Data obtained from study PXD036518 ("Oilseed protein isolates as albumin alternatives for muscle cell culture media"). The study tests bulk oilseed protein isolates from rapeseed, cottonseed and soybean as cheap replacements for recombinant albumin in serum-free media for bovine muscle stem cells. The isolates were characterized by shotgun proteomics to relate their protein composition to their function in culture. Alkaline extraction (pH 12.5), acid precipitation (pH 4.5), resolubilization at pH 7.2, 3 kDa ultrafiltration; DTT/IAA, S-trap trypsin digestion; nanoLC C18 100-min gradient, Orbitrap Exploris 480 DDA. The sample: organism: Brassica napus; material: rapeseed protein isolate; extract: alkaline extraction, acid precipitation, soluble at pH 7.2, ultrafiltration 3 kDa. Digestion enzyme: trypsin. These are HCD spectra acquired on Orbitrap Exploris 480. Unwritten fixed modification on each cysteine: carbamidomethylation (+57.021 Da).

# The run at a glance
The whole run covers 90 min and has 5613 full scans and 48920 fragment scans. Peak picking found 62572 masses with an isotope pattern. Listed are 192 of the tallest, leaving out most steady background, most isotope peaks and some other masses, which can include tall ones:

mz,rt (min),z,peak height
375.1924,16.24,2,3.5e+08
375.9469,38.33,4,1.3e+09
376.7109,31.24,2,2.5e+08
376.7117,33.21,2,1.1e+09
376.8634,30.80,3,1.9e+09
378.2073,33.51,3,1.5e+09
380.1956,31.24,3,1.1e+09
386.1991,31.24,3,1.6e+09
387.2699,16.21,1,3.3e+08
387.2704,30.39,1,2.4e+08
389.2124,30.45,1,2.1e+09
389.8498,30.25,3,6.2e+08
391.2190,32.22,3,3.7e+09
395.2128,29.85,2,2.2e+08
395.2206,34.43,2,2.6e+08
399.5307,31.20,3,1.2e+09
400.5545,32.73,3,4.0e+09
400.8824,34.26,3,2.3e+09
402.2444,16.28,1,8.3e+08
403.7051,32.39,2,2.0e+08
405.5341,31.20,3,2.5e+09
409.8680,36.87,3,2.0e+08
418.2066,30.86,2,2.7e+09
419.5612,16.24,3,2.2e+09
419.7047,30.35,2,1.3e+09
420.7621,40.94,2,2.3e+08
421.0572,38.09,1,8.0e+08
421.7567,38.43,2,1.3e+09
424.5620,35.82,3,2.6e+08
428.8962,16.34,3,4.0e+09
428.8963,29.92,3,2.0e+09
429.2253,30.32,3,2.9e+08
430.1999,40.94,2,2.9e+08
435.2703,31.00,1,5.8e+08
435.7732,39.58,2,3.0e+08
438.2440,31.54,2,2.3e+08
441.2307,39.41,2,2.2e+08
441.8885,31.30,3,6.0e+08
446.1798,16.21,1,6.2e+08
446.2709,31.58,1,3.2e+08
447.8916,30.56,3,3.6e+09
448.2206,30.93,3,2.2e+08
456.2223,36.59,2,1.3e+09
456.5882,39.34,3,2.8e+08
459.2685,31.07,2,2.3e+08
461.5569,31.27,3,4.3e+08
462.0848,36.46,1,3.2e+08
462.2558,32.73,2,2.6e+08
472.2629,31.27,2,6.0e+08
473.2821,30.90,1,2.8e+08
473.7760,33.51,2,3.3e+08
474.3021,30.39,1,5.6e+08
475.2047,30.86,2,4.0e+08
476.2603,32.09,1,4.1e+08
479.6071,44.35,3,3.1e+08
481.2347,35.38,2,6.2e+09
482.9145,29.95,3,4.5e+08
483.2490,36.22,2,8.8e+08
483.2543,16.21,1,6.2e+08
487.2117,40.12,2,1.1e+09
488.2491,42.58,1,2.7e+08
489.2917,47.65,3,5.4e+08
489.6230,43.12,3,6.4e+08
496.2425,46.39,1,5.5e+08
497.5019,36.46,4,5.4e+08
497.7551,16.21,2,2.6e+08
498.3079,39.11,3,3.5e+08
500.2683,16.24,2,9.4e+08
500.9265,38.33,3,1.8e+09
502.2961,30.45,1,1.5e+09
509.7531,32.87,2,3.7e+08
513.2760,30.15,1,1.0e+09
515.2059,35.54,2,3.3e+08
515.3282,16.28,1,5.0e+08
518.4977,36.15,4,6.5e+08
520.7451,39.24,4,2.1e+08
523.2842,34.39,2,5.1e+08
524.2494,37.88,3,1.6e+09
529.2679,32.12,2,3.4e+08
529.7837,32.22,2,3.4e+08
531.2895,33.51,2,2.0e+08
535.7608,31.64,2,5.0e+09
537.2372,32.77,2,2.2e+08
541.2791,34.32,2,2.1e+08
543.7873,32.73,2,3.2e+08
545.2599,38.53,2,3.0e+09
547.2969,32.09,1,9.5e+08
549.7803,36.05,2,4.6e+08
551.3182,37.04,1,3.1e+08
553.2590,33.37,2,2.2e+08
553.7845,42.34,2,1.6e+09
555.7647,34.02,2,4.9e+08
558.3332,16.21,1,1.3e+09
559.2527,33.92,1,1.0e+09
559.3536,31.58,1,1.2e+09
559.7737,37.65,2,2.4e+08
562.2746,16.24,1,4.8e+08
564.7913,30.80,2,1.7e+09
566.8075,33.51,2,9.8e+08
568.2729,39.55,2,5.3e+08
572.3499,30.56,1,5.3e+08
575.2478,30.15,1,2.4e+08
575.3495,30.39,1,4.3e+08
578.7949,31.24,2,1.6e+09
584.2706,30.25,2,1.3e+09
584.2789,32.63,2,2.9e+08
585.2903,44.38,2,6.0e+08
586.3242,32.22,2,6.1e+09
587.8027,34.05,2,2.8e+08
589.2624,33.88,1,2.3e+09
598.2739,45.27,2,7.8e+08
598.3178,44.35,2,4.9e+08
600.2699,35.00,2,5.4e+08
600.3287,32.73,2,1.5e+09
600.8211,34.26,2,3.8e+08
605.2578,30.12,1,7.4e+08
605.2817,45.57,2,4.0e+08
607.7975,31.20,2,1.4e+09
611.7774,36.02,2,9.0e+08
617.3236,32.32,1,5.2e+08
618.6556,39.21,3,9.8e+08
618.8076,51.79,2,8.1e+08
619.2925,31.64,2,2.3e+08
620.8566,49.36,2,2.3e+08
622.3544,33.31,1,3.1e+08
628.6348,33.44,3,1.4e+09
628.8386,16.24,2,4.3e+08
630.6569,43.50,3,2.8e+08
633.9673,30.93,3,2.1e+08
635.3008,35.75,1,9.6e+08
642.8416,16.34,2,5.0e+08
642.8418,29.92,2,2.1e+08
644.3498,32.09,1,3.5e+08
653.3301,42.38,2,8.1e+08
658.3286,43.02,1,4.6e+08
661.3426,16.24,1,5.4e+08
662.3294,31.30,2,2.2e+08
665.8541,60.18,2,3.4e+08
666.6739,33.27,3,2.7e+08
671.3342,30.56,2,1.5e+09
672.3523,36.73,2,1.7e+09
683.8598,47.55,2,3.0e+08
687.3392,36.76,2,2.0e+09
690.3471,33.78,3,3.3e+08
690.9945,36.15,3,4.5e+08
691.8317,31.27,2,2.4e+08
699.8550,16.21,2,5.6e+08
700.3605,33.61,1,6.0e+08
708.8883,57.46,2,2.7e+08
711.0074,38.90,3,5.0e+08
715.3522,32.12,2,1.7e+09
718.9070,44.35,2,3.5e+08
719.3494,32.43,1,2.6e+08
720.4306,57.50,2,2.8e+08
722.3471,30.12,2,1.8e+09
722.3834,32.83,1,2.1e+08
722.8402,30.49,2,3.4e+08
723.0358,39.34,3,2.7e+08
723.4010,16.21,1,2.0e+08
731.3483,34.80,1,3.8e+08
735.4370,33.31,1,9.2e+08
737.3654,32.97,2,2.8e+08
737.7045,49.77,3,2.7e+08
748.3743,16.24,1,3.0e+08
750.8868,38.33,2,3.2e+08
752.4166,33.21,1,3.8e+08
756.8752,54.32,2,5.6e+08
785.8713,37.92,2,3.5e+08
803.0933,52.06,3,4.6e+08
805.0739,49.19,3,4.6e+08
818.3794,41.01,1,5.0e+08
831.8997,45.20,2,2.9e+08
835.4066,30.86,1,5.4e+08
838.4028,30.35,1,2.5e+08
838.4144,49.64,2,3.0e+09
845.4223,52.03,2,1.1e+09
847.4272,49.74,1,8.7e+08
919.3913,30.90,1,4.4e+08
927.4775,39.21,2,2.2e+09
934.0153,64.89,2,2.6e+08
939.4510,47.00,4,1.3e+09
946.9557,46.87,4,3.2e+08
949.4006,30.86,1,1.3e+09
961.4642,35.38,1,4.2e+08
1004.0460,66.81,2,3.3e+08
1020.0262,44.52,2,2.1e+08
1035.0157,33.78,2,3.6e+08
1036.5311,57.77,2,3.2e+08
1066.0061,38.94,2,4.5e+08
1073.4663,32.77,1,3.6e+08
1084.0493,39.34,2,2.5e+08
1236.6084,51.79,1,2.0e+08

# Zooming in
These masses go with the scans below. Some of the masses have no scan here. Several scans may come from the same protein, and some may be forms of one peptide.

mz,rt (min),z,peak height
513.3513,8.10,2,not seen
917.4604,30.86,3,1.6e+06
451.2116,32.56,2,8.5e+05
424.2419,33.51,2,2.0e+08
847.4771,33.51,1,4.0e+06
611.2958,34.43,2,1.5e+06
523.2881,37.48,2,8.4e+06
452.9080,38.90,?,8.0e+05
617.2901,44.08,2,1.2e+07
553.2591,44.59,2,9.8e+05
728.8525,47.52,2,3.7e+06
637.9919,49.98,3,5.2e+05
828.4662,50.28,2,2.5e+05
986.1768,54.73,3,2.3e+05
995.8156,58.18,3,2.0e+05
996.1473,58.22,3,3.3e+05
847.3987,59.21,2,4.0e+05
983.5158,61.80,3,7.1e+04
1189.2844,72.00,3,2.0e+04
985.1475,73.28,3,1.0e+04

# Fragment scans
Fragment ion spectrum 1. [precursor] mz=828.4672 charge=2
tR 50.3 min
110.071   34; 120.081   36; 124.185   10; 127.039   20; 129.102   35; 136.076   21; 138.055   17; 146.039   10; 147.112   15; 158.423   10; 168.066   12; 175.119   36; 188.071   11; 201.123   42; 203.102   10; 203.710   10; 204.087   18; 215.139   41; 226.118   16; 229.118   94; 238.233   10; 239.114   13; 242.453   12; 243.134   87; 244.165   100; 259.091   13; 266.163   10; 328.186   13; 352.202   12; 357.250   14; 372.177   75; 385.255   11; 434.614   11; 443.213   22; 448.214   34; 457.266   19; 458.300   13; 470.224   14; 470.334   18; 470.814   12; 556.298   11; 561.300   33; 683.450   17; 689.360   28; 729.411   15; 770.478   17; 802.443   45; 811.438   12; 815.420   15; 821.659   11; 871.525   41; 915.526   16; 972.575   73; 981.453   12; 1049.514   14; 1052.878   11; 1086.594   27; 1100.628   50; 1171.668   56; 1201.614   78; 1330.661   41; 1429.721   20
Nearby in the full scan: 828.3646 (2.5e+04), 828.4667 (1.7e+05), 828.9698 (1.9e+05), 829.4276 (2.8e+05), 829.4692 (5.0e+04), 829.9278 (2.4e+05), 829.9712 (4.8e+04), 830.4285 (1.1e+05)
Peak labels: 147.11 (y1 +K); 244.17 (y2 +P); 357.25 (y3 +L); 470.33 (y4 +L); 683.45 (y7 +GGV); 770.48 (y8 +S); 871.53 (y9 +T); 972.58 (y10 +T); 1100.63 (y11 +Q); 1171.67 (y12 +A); 243.13 (b2 +LE); 372.18 (b3 +E); 556.30 (b5 +LA); 129.10 (y1-H2O); 215.14 (a2); 443.21 (int EELA)
Ranked matches:
#1 LEELAQTTSGGVLLPK, almost certain, 99%
Further peaks fit a co-eluting peptide: VEVEDGNILQISGER, charge 2, m/z 829.42; its peaks: 175.12 (y1); 229.12 (b2); 328.19 (b3); 448.21 (y4); 561.30 (y5); 689.36 (y6); 802.44 (y7); 915.53 (y8); 1086.59 (y10); 1201.61 (y11); 1330.66 (y12); 1429.72 (y13)

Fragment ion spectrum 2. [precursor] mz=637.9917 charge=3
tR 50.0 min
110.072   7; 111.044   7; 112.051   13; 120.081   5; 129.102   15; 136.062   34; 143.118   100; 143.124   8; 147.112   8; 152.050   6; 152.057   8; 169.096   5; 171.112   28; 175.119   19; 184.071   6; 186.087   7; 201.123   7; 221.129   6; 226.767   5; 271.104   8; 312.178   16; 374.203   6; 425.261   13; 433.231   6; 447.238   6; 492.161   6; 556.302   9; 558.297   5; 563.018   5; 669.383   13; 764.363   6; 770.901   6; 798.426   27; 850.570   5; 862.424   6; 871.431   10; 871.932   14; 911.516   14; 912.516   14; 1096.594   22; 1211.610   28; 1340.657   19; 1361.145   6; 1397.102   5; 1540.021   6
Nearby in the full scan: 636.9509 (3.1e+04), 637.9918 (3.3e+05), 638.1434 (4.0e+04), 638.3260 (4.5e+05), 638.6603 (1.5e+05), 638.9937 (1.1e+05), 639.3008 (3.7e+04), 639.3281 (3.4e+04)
Peak labels: 175.12 (y1 +R); 312.18 (y2 +H); 425.26 (y3 +L); 556.30 (y4 +M); 669.38 (y5 +L); 798.43 (y6 +E); 911.52 (y7 +I); 1096.59 (y9 +GQ); 1211.61 (y10 +D); 1340.66 (y11 +E); 770.90 (y13²⁺ +SL); 871.43 (y16²⁺ +GGS); 171.11 (b2 +AV); 862.42 (y16-H2O²⁺); 143.12 (a2); 186.09 (int GQ); 201.12 (int SL); 110.07 (imm H); 871.93 (y16²⁺ iso1); 912.52 (y7 iso1)
Ranked matches:
#1 AVGGSSLEDGQIELMLHR, almost certain, 99%

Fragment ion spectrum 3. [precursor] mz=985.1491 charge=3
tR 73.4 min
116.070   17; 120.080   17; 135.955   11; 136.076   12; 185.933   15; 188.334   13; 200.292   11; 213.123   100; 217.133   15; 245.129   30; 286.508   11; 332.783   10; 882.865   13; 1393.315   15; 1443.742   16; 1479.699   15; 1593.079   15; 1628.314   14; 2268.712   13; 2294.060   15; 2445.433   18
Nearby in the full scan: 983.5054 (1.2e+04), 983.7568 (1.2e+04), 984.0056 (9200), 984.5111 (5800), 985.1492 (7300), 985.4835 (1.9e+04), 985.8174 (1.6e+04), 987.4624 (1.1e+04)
Peak labels: -
Ranked matches: no confident match

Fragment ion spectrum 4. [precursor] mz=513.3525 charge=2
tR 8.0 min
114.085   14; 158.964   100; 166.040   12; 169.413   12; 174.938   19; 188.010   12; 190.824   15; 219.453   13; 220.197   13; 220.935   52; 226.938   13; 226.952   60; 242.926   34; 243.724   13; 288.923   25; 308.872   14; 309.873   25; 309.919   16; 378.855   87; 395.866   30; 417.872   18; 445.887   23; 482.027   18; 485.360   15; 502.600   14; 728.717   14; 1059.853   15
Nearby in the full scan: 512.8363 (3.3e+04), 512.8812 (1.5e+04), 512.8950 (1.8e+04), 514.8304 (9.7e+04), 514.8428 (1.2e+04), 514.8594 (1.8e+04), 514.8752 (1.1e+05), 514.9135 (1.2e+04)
Peak labels: -
Ranked matches: no confident match

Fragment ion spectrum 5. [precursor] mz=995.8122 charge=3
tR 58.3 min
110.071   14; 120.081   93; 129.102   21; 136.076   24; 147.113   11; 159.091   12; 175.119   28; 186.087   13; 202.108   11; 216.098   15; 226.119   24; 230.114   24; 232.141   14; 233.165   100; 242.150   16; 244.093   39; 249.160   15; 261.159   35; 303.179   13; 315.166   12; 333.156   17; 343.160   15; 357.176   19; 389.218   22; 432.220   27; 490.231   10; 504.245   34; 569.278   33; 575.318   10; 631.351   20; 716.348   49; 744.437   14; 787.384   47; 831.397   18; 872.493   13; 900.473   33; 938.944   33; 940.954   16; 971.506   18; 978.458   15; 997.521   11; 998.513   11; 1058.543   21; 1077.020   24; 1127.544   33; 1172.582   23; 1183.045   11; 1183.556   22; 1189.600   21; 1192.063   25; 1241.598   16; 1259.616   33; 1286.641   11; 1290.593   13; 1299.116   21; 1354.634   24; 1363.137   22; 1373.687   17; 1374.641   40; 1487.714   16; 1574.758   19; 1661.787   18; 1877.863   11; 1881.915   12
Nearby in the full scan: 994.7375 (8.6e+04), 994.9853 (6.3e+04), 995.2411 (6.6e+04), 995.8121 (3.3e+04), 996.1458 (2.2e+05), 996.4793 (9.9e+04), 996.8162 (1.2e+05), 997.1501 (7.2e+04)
Peak labels: 175.12 (y1 +R); 432.22 (y3 +QE); 569.28 (y4 +H); 716.35 (y5 +F); 787.38 (y6 +A); 900.47 (y7 +L); 971.51 (y8 +A); 1058.54 (y9 +S); 1172.58 (y10 +N); 1259.62 (y11 +S); 1374.64 (y12 +D); 1487.71 (y13 +L); 1574.76 (y14 +S); 1661.79 (y15 +S); 831.40 (y15²⁺); 938.94 (y17²⁺ +SQ); 1077.02 (y19²⁺ +YL); 1127.54 (y20²⁺ +T); 1192.06 (y21²⁺ +E); 1241.60 (y22²⁺ +V); 1299.12 (y23²⁺ +D); 1363.14 (y24²⁺ +Q); 261.16 (b2 +FI); 389.22 (b3 +Q); 504.25 (b4 +D); 1183.56 (y21-NH3²⁺); 1290.59 (y23-NH3²⁺); 1354.63 (y24-NH3²⁺); 978.46 (b8-H2O); 233.17 (a2); 216.10 (int SQ); 242.15 (int IQ); 244.09 (int QD); 343.16 (int QDV); 357.18 (int IQD); 110.07 (imm H); 120.08 (imm F); 136.08 (imm Y)
Ranked matches:
#1 FIQDVETYLSQSSLDSNSALAFHQER, almost certain, 99%

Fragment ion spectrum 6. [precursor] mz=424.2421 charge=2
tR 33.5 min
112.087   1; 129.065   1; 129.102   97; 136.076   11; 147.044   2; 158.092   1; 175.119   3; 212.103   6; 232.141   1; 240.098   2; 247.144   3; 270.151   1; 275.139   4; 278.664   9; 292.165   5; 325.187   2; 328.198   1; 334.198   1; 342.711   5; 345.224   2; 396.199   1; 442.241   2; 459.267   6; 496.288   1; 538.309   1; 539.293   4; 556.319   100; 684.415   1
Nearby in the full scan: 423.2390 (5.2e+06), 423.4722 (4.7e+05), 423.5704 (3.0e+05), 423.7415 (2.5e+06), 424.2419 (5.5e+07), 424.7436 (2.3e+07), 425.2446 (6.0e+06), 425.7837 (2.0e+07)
Peak labels: 175.12 (y1 +R); 345.22 (y3 +GL); 459.27 (y4 +N); 556.32 (y5 +P); 278.66 (y5²⁺); 292.17 (b2 +KY); 158.09 (y1-NH3); 328.20 (y3-NH3); 442.24 (y4-NH3); 539.29 (y5-NH3); 270.15 (y5-NH3²⁺); 275.14 (b2-NH3); 212.10 (int PN); 112.09 (imm R-NH3); 136.08 (imm Y)
Ranked matches:
#1 KYPNGLR, highly likely, 95%

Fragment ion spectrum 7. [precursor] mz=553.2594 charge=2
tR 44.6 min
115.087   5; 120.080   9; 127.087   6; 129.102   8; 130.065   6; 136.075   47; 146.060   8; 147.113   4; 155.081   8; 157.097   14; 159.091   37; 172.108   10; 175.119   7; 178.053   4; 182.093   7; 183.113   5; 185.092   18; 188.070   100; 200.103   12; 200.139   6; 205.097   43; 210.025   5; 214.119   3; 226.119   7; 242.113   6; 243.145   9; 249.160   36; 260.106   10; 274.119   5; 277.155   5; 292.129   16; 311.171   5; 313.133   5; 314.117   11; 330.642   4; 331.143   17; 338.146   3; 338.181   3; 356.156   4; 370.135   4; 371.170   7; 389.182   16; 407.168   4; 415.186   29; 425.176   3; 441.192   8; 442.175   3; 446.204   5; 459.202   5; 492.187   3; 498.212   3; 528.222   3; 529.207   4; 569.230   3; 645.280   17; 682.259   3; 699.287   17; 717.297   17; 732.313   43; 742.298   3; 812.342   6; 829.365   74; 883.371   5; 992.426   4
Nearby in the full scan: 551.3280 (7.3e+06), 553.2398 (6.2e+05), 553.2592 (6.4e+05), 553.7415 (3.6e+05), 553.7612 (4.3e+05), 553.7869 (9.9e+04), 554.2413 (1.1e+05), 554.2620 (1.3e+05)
Peak labels: 175.12 (y1 +R); 338.18 (y2 +Y); 498.21 (y3 +C); 645.28 (y4 +F); 732.31 (y5 +S); 829.37 (y6 +P); 415.19 (y6²⁺); 992.43 (y7 +Y); 277.16 (b2 +IY); 812.34 (y6-NH3); 249.16 (a2); 492.19 (int PSFC); 120.08 (imm F); 136.08 (imm Y)
Ranked matches:
#1 IYPSFCYR, almost certain, 99%

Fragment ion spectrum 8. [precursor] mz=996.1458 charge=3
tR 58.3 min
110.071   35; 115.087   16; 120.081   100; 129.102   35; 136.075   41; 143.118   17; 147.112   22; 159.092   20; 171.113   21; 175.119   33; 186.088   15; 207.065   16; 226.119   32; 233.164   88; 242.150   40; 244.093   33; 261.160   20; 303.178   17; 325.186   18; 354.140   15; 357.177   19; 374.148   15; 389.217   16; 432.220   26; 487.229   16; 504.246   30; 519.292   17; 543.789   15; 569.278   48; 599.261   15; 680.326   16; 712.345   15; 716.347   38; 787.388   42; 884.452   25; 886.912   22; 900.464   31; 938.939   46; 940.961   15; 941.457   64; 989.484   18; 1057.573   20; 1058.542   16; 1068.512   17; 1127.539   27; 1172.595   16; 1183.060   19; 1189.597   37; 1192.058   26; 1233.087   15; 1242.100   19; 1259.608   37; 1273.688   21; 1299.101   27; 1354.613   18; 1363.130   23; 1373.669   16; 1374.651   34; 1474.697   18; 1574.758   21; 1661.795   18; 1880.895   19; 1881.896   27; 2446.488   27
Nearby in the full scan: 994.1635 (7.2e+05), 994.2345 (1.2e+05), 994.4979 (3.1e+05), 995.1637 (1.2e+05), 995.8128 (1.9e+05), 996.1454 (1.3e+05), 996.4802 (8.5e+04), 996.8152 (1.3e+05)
Peak labels: 175.12 (y1 +R); 432.22 (y3 +QE); 569.28 (y4 +H); 716.35 (y5 +F); 787.39 (y6 +A); 900.46 (y7 +L); 1058.54 (y9 +SA); 1172.60 (y10 +N); 1259.61 (y11 +S); 1374.65 (y12 +D); 1574.76 (y14 +SL); 1661.80 (y15 +S); 938.94 (y17²⁺ +SQ); 1127.54 (y20²⁺ +TYL); 1192.06 (y21²⁺ +E); 1299.10 (y23²⁺ +DV); 1363.13 (y24²⁺ +Q); 261.16 (b2 +FI); 389.22 (b3 +Q); 504.25 (b4 +D); 886.91 (y16-NH3²⁺); 1068.51 (y19-NH3²⁺); 1183.06 (y21-H2O²⁺); 1233.09 (y22-NH3²⁺); 1354.61 (y24-NH3²⁺); 233.16 (a2); 242.15 (int IQ); 244.09 (int QD); 357.18 (int IQD); 110.07 (imm H); 120.08 (imm F); 136.08 (imm Y)
Ranked matches:
#1 FIQDVETYLSQSSLDSNSALAFHQER at M+1, almost certain, 99%

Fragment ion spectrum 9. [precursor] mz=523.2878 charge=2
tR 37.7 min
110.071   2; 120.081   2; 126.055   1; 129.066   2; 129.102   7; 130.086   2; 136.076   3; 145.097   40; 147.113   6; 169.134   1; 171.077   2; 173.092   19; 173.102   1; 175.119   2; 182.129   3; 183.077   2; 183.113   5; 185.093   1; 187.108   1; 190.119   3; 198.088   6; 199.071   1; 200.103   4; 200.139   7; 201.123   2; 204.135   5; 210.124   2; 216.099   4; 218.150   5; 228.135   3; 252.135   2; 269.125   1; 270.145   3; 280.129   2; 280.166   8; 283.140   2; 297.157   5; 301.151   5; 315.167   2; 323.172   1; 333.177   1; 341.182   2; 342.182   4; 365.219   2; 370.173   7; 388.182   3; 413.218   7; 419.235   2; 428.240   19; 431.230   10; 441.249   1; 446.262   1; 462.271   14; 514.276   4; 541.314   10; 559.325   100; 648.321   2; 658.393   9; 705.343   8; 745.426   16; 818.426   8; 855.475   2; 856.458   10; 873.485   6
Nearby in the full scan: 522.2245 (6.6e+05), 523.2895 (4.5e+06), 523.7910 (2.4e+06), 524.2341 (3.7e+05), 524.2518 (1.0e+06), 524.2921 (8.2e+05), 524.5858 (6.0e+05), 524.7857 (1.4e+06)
Peak labels: 147.11 (y1 +K); 218.15 (y2 +A); 365.22 (y3 +F); 462.27 (y4 +P); 559.33 (y5 +P); 280.17 (y5²⁺); 658.39 (y6 +V); 745.43 (y7 +S); 873.49 (y8 +Q); 173.09 (b2 +TA); 301.15 (b3 +Q); 388.18 (b4 +S); 129.10 (y1-H2O); 130.09 (y1-NH3); 200.14 (y2-H2O); 201.12 (y2-NH3); 855.48 (y8-H2O); 856.46 (y8-NH3); 428.24 (y8-H2O²⁺); 283.14 (b3-H2O); 370.17 (b4-H2O); 145.10 (a2); 187.11 (int SV); 198.09 (int QS-H2O); 200.10 (int AQ); 216.10 (int QS); 297.16 (int QSV-H2O); 315.17 (int QSV); 342.18 (int PPF); 413.22 (int PPFA); 441.25 (int VPPF); 120.08 (imm F)
Ranked matches:
#1 TAQSVPPFAK, almost certain, 99%

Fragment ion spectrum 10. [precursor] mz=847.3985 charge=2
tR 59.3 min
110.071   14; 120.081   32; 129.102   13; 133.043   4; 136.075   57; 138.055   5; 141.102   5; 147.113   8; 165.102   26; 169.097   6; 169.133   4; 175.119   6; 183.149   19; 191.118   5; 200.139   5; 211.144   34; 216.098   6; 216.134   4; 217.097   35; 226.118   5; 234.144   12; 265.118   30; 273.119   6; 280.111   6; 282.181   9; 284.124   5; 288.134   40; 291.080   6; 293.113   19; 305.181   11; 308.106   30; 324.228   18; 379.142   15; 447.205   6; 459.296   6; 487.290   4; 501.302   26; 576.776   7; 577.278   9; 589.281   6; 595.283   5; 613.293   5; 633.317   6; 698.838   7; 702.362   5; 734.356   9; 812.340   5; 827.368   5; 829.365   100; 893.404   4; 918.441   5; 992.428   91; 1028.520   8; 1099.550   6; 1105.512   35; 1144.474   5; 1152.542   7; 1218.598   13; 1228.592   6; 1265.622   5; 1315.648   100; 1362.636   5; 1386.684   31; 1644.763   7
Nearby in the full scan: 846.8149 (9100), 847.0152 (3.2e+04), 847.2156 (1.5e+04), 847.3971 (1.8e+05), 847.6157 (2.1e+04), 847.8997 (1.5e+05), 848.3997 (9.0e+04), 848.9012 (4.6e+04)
Against scan 7, this peptide measures about 588.28 Da heavier. Shared peaks include scan 7's y1, y6 and y7.
Peak labels: 175.12 (y1 +R); 829.37 (y6); 992.43 (y7 +Y); 1105.51 (y8 +I); 1218.60 (y9 +L); 1315.65 (y10 +P); 1386.68 (y11 +A); 308.11 (b2 +FC); 379.14 (b3 +A); 589.28 (b5 +PL); 702.36 (b6 +I); 812.34 (y6-NH3); 280.11 (a2); 141.10 (int AP-CO); 169.10 (int AP); 183.15 (int PL-CO); 211.14 (int PL); 282.18 (int APL); 324.23 (int PLI); 487.29 (int PLIY); 120.08 (imm F); 133.04 (imm C(cam)); 136.08 (imm Y)
Ranked matches:
#1 FCAPLIYPSFCYR, almost certain, 99%

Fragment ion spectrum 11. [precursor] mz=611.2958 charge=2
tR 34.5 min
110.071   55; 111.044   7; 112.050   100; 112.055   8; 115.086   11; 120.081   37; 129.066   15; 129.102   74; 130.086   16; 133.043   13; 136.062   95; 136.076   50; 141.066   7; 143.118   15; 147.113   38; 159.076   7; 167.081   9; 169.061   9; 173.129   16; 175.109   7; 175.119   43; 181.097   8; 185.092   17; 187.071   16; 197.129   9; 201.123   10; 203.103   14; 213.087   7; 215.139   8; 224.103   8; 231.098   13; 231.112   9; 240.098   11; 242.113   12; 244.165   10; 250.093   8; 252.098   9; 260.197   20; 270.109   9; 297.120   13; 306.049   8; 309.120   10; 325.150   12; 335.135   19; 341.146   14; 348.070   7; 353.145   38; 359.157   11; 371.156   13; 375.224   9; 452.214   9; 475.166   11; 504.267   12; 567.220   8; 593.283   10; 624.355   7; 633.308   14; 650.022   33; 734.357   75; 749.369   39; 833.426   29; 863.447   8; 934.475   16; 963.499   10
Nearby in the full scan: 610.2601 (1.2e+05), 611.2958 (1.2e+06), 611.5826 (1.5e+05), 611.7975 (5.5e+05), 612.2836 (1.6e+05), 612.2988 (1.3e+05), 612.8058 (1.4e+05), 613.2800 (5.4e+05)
Peak labels: 147.11 (y1 +K); 260.20 (y2 +I); 375.22 (y3 +D); 504.27 (y4 +E); 633.31 (y5 +E); 734.36 (y6 +T); 833.43 (y7 +V); 934.48 (y8 +T); 187.07 (b2 +EG); 129.10 (y1-H2O); 130.09 (y1-NH3); 169.06 (b2-H2O); 270.11 (b3-H2O); 371.16 (b4-H2O); 159.08 (a2); 475.17 (int TEED)
Ranked matches:
#1 EGTTVTEEDIK, almost certain, 99%

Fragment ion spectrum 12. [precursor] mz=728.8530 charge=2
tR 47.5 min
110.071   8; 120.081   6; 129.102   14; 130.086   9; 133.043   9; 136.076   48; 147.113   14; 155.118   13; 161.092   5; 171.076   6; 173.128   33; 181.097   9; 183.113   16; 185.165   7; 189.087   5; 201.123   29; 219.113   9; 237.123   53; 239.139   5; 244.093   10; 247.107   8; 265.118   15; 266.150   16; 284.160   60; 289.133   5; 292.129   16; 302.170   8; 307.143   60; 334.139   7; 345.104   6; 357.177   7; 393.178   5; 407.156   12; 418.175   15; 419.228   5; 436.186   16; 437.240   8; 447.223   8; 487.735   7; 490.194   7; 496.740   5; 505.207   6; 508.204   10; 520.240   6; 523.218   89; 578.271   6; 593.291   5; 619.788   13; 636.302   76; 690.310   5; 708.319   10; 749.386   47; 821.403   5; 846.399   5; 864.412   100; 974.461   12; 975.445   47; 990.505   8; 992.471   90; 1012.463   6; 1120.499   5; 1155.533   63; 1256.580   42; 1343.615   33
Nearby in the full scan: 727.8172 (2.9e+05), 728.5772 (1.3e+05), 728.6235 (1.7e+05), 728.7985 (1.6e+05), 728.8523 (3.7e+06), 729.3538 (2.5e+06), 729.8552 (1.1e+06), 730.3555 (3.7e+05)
Peak labels: 147.11 (y1 +K); 307.14 (y2 +C); 436.19 (y3 +E); 523.22 (y4 +S); 636.30 (y5 +L); 749.39 (y6 +I); 864.41 (y7 +D); 992.47 (y8 +Q); 496.74 (y8²⁺); 1155.53 (y9 +Y); 578.27 (y9²⁺); 1256.58 (y10 +T); 1343.62 (y11 +S); 201.12 (b2 +LS); 302.17 (b3 +T); 593.29 (b5 +YQ); 708.32 (b6 +D); 821.40 (b7 +I); 129.10 (y1-H2O); 130.09 (y1-NH3); 289.13 (y2-H2O); 418.18 (y3-H2O); 505.21 (y4-H2O); 846.40 (y7-H2O); 974.46 (y8-H2O); 975.45 (y8-NH3); 487.74 (y8-H2O²⁺); 619.79 (y10-H2O²⁺); 183.11 (b2-H2O); 284.16 (b3-H2O); 447.22 (b4-H2O); 690.31 (b6-H2O); 173.13 (a2); 161.09 (int ST-CO); 171.08 (int ST-H2O); 189.09 (int ST); 237.12 (int TY-CO); 244.09 (int QD); 247.11 (int TY-H2O); 265.12 (int TY); 292.13 (int YQ); 357.18 (int QDI); 393.18 (int TYQ); 407.16 (int YQD); 490.19 (int LSEC); 508.20 (int TYQD); 520.24 (int YQDI); 133.04 (imm C(cam)); 136.08 (imm Y)
Ranked matches:
#1 LSTYQDILSECK, almost certain, 99%

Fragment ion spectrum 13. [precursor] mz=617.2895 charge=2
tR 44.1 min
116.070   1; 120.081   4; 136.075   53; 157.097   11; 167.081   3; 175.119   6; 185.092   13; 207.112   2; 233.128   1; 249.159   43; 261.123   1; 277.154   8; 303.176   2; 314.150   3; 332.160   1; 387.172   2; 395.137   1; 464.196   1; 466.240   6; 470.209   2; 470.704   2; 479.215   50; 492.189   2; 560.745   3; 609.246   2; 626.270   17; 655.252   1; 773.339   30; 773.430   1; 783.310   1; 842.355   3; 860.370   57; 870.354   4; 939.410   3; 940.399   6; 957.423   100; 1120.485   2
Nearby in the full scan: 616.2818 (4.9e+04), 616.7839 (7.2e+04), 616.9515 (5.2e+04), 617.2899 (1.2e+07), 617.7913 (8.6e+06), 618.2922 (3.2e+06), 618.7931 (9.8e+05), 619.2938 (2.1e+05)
Peak labels: 175.12 (y1 +R); 303.18 (y2 +Q); 466.24 (y3 +Y); 626.27 (y4 +C); 773.34 (y5 +F); 387.17 (y5²⁺); 860.37 (y6 +S); 957.42 (y7 +P); 479.22 (y7²⁺); 1120.49 (y8 +Y); 560.75 (y8²⁺); 277.15 (b2 +IY); 609.25 (y4-NH3); 842.36 (y6-H2O); 939.41 (y7-H2O); 940.40 (y7-NH3); 470.21 (y7-H2O²⁺); 470.70 (y7-NH3²⁺); 249.16 (a2); 157.10 (int PS-CO); 167.08 (int PS-H2O); 185.09 (int PS); 233.13 (int YP-CO); 261.12 (int YP); 314.15 (int PSF-H2O); 332.16 (int PSF); 395.14 (int SFC); 492.19 (int PSFC); 655.25 (int PSFCY); 783.31 (int PSFCYQ); 120.08 (imm F); 136.08 (imm Y)
Ranked matches:
#1 IYPSFCYQR, almost certain, 99%

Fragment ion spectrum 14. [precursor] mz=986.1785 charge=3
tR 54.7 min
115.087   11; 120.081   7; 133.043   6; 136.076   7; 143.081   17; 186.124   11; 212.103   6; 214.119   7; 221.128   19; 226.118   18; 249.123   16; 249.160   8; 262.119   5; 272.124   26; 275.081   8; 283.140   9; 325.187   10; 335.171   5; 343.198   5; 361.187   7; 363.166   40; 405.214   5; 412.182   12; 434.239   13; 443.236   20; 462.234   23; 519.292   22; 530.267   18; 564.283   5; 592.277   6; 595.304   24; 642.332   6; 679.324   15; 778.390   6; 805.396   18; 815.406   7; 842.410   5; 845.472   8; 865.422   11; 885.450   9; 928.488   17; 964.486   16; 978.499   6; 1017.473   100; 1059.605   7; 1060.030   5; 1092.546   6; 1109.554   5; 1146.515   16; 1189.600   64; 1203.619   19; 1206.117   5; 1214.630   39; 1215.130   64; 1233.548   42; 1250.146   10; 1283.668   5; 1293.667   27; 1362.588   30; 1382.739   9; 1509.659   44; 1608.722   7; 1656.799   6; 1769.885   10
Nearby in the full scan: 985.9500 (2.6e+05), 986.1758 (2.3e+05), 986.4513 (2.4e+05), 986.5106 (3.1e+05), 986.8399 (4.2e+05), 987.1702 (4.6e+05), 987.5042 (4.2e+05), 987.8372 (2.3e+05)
Peak labels: 845.47 (y7); 1059.61 (y9 +TI); 1060.03 (y18²⁺); 1109.55 (y19²⁺ +V); 1214.63 (y21²⁺ +PL); 1250.15 (y22²⁺ +A); 1293.67 (y23²⁺ +S); 143.08 (b2 +AA); 272.12 (b3 +E); 1206.12 (y21-NH3²⁺); 115.09 (a2); 136.08 (imm Y); 1215.13 (y21²⁺ iso1)
Ranked matches:
#1 AAEVSAPLVMRPNPGDEYTITELNQIK, highly likely, 90%
Further peaks fit a co-eluting peptide: TFNVFESEPDFQSPNGR, charge 2, m/z 985.95; its peaks: 249.12 (b2); 363.17 (b3); 443.24 (y4); 462.23 (b4); 530.27 (y5); 805.40 (y7); 1017.47 (y9); 1146.52 (y10); 1233.55 (y11); 1362.59 (y12); 1509.66 (y13); 1608.72 (y14)

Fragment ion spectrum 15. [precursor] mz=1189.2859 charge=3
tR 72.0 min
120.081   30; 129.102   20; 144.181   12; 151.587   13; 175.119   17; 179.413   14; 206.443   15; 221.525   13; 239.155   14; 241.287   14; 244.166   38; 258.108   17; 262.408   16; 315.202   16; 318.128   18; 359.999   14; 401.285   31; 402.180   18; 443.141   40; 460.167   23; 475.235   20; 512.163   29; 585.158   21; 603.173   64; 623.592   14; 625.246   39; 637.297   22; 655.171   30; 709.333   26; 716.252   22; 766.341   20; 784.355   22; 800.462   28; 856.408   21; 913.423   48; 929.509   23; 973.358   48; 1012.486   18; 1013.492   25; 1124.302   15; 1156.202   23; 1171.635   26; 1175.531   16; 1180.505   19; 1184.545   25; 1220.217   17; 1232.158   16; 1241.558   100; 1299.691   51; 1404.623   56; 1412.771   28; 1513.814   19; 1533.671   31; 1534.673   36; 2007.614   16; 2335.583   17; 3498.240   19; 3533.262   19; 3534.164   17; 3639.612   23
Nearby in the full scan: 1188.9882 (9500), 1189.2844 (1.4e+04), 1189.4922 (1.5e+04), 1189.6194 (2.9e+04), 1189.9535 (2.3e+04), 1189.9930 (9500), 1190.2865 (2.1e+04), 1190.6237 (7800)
Peak labels: 175.12 (y1 +R); 401.29 (y3 +LL); 315.20 (y5²⁺ +EV); 800.46 (y7 +NG); 929.51 (y8 +E); 1171.64 (y10 +EL); 1299.69 (y11 +Q); 1412.77 (y12 +L); 1513.81 (y13 +T); 784.36 (b7); 637.30 (b6-H2O); 766.34 (b7-H2O); 120.08 (imm F)
Ranked matches:
#1 TTFSAFEPSYSLPNNVALLTLQELENGEVLLR, highly likely, 90%

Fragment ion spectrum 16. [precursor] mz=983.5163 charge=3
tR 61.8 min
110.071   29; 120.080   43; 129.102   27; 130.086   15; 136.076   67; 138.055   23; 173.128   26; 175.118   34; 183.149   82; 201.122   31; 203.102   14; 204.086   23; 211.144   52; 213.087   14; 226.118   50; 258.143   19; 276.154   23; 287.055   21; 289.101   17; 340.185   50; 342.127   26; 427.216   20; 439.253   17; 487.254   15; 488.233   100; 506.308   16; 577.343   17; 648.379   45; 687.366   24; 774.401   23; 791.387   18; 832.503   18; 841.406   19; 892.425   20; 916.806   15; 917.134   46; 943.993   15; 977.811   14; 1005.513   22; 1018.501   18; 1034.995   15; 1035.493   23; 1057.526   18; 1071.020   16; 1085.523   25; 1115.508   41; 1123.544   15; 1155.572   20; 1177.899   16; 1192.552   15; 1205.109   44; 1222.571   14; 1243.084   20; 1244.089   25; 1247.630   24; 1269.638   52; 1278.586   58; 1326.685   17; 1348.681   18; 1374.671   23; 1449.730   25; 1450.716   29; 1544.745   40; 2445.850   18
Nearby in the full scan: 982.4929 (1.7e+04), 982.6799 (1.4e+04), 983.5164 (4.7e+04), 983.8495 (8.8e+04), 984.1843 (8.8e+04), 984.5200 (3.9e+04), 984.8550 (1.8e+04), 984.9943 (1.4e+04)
Peak labels: 276.15 (y2 +EK); 488.23 (y4 +PD); 791.39 (y7 +FGV); 1018.50 (y10 +GVA); 1544.75 (y15); 841.41 (y16²⁺ +H); 1155.57 (y22²⁺); 1205.11 (y23²⁺ +V); 1269.64 (y24²⁺ +E); 916.81 (y26³⁺ +PI); 201.12 (b2 +IS); 129.10 (y1-H2O); 130.09 (y1-NH3); 258.14 (y2-H2O); 173.13 (a2); 340.19 (int PIE); 342.13 (int PDE); 427.22 (int SPIE); 439.25 (int PIEV); 110.07 (imm H); 120.08 (imm F); 917.13 (y26³⁺ iso1)
Ranked matches:
#1 ISPIEVDSVLLTHPDVSQGVAFGVPDEK, highly likely, 90%

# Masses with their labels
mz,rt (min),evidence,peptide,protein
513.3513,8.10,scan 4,no label,-
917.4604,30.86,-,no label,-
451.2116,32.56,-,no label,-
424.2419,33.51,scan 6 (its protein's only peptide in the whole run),KYPNGLR,NAC domain-containing protein (A0ABQ7YQA7) (rests on one peptide)
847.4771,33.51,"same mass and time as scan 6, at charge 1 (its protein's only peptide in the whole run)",KYPNGLR,NAC domain-containing protein (A0ABQ7YQA7) (rests on one peptide)
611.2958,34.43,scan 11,EGTTVTEEDIK,Oxalate--CoA ligase (A0A816SHB9)
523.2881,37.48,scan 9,TAQSVPPFAK,Uncharacterized GPI-anchored protein At5g19230-like domain-containing protein (A0ABQ8E420)
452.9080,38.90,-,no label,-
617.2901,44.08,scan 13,IYPSFCYQR,Uncharacterized protein (A0ABQ8DUS9)
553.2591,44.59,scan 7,IYPSFCYR,Uncharacterized protein (A0ABQ8DUS9)
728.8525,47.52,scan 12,LSTYQDILSECK,Uncharacterized GPI-anchored protein At5g19230-like domain-containing protein (A0ABQ8E420)
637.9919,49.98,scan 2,AVGGSSLEDGQIELMLHR,Alpha-mannosidase (A0ABQ7YNG0)
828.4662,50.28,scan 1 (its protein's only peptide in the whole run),LEELAQTTSGGVLLPK,hypothetical protein (A0A817ASQ4) (rests on one peptide)
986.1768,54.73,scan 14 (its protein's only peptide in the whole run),AAEVSAPLVMRPNPGDEYTITELNQIK,hypothetical protein (A0A078GL72) (rests on one peptide)
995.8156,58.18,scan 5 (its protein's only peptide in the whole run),FIQDVETYLSQSSLDSNSALAFHQER,Prefoldin subunit 3 (A0ABQ8D3I1) (rests on one peptide)
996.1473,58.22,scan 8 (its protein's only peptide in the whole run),FIQDVETYLSQSSLDSNSALAFHQER at M+1,Prefoldin subunit 3 (A0ABQ8D3I1) (rests on one peptide)
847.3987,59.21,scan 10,FCAPLIYPSFCYR,Uncharacterized protein (A0ABQ8DUS9)
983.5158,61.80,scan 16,ISPIEVDSVLLTHPDVSQGVAFGVPDEK,Oxalate--CoA ligase (A0A816SHB9)
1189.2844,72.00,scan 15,TTFSAFEPSYSLPNNVALLTLQELENGEVLLR,a variant or close relative of Alpha-mannosidase (A0ABQ7YNG0)
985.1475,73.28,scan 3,no label,-

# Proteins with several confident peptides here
- Scans 2 and 15: 2 peptides of Alpha-mannosidase (HID58_076743, A0ABQ7YNG0) or of its close relatives.
- Scans 7, 10 and 13: 3 peptides of Uncharacterized protein (HID58_010205, A0ABQ8DUS9). These scans cover residues 1004-1016 and 1066-1074 of its 1105 residues.
- Scans 9 and 12: 2 peptides of Uncharacterized GPI-anchored protein At5g19230-like domain-containing protein (HID58_013493, A0ABQ8E420). These scans cover residues 42-51 and 89-100 of its 208 residues.
- Scans 11 and 16: 2 peptides of Oxalate--CoA ligase (DARMORV10_A06P18760.1, A0A816SHB9). These scans cover residues 425-452 and 465-475 of its 518 residues.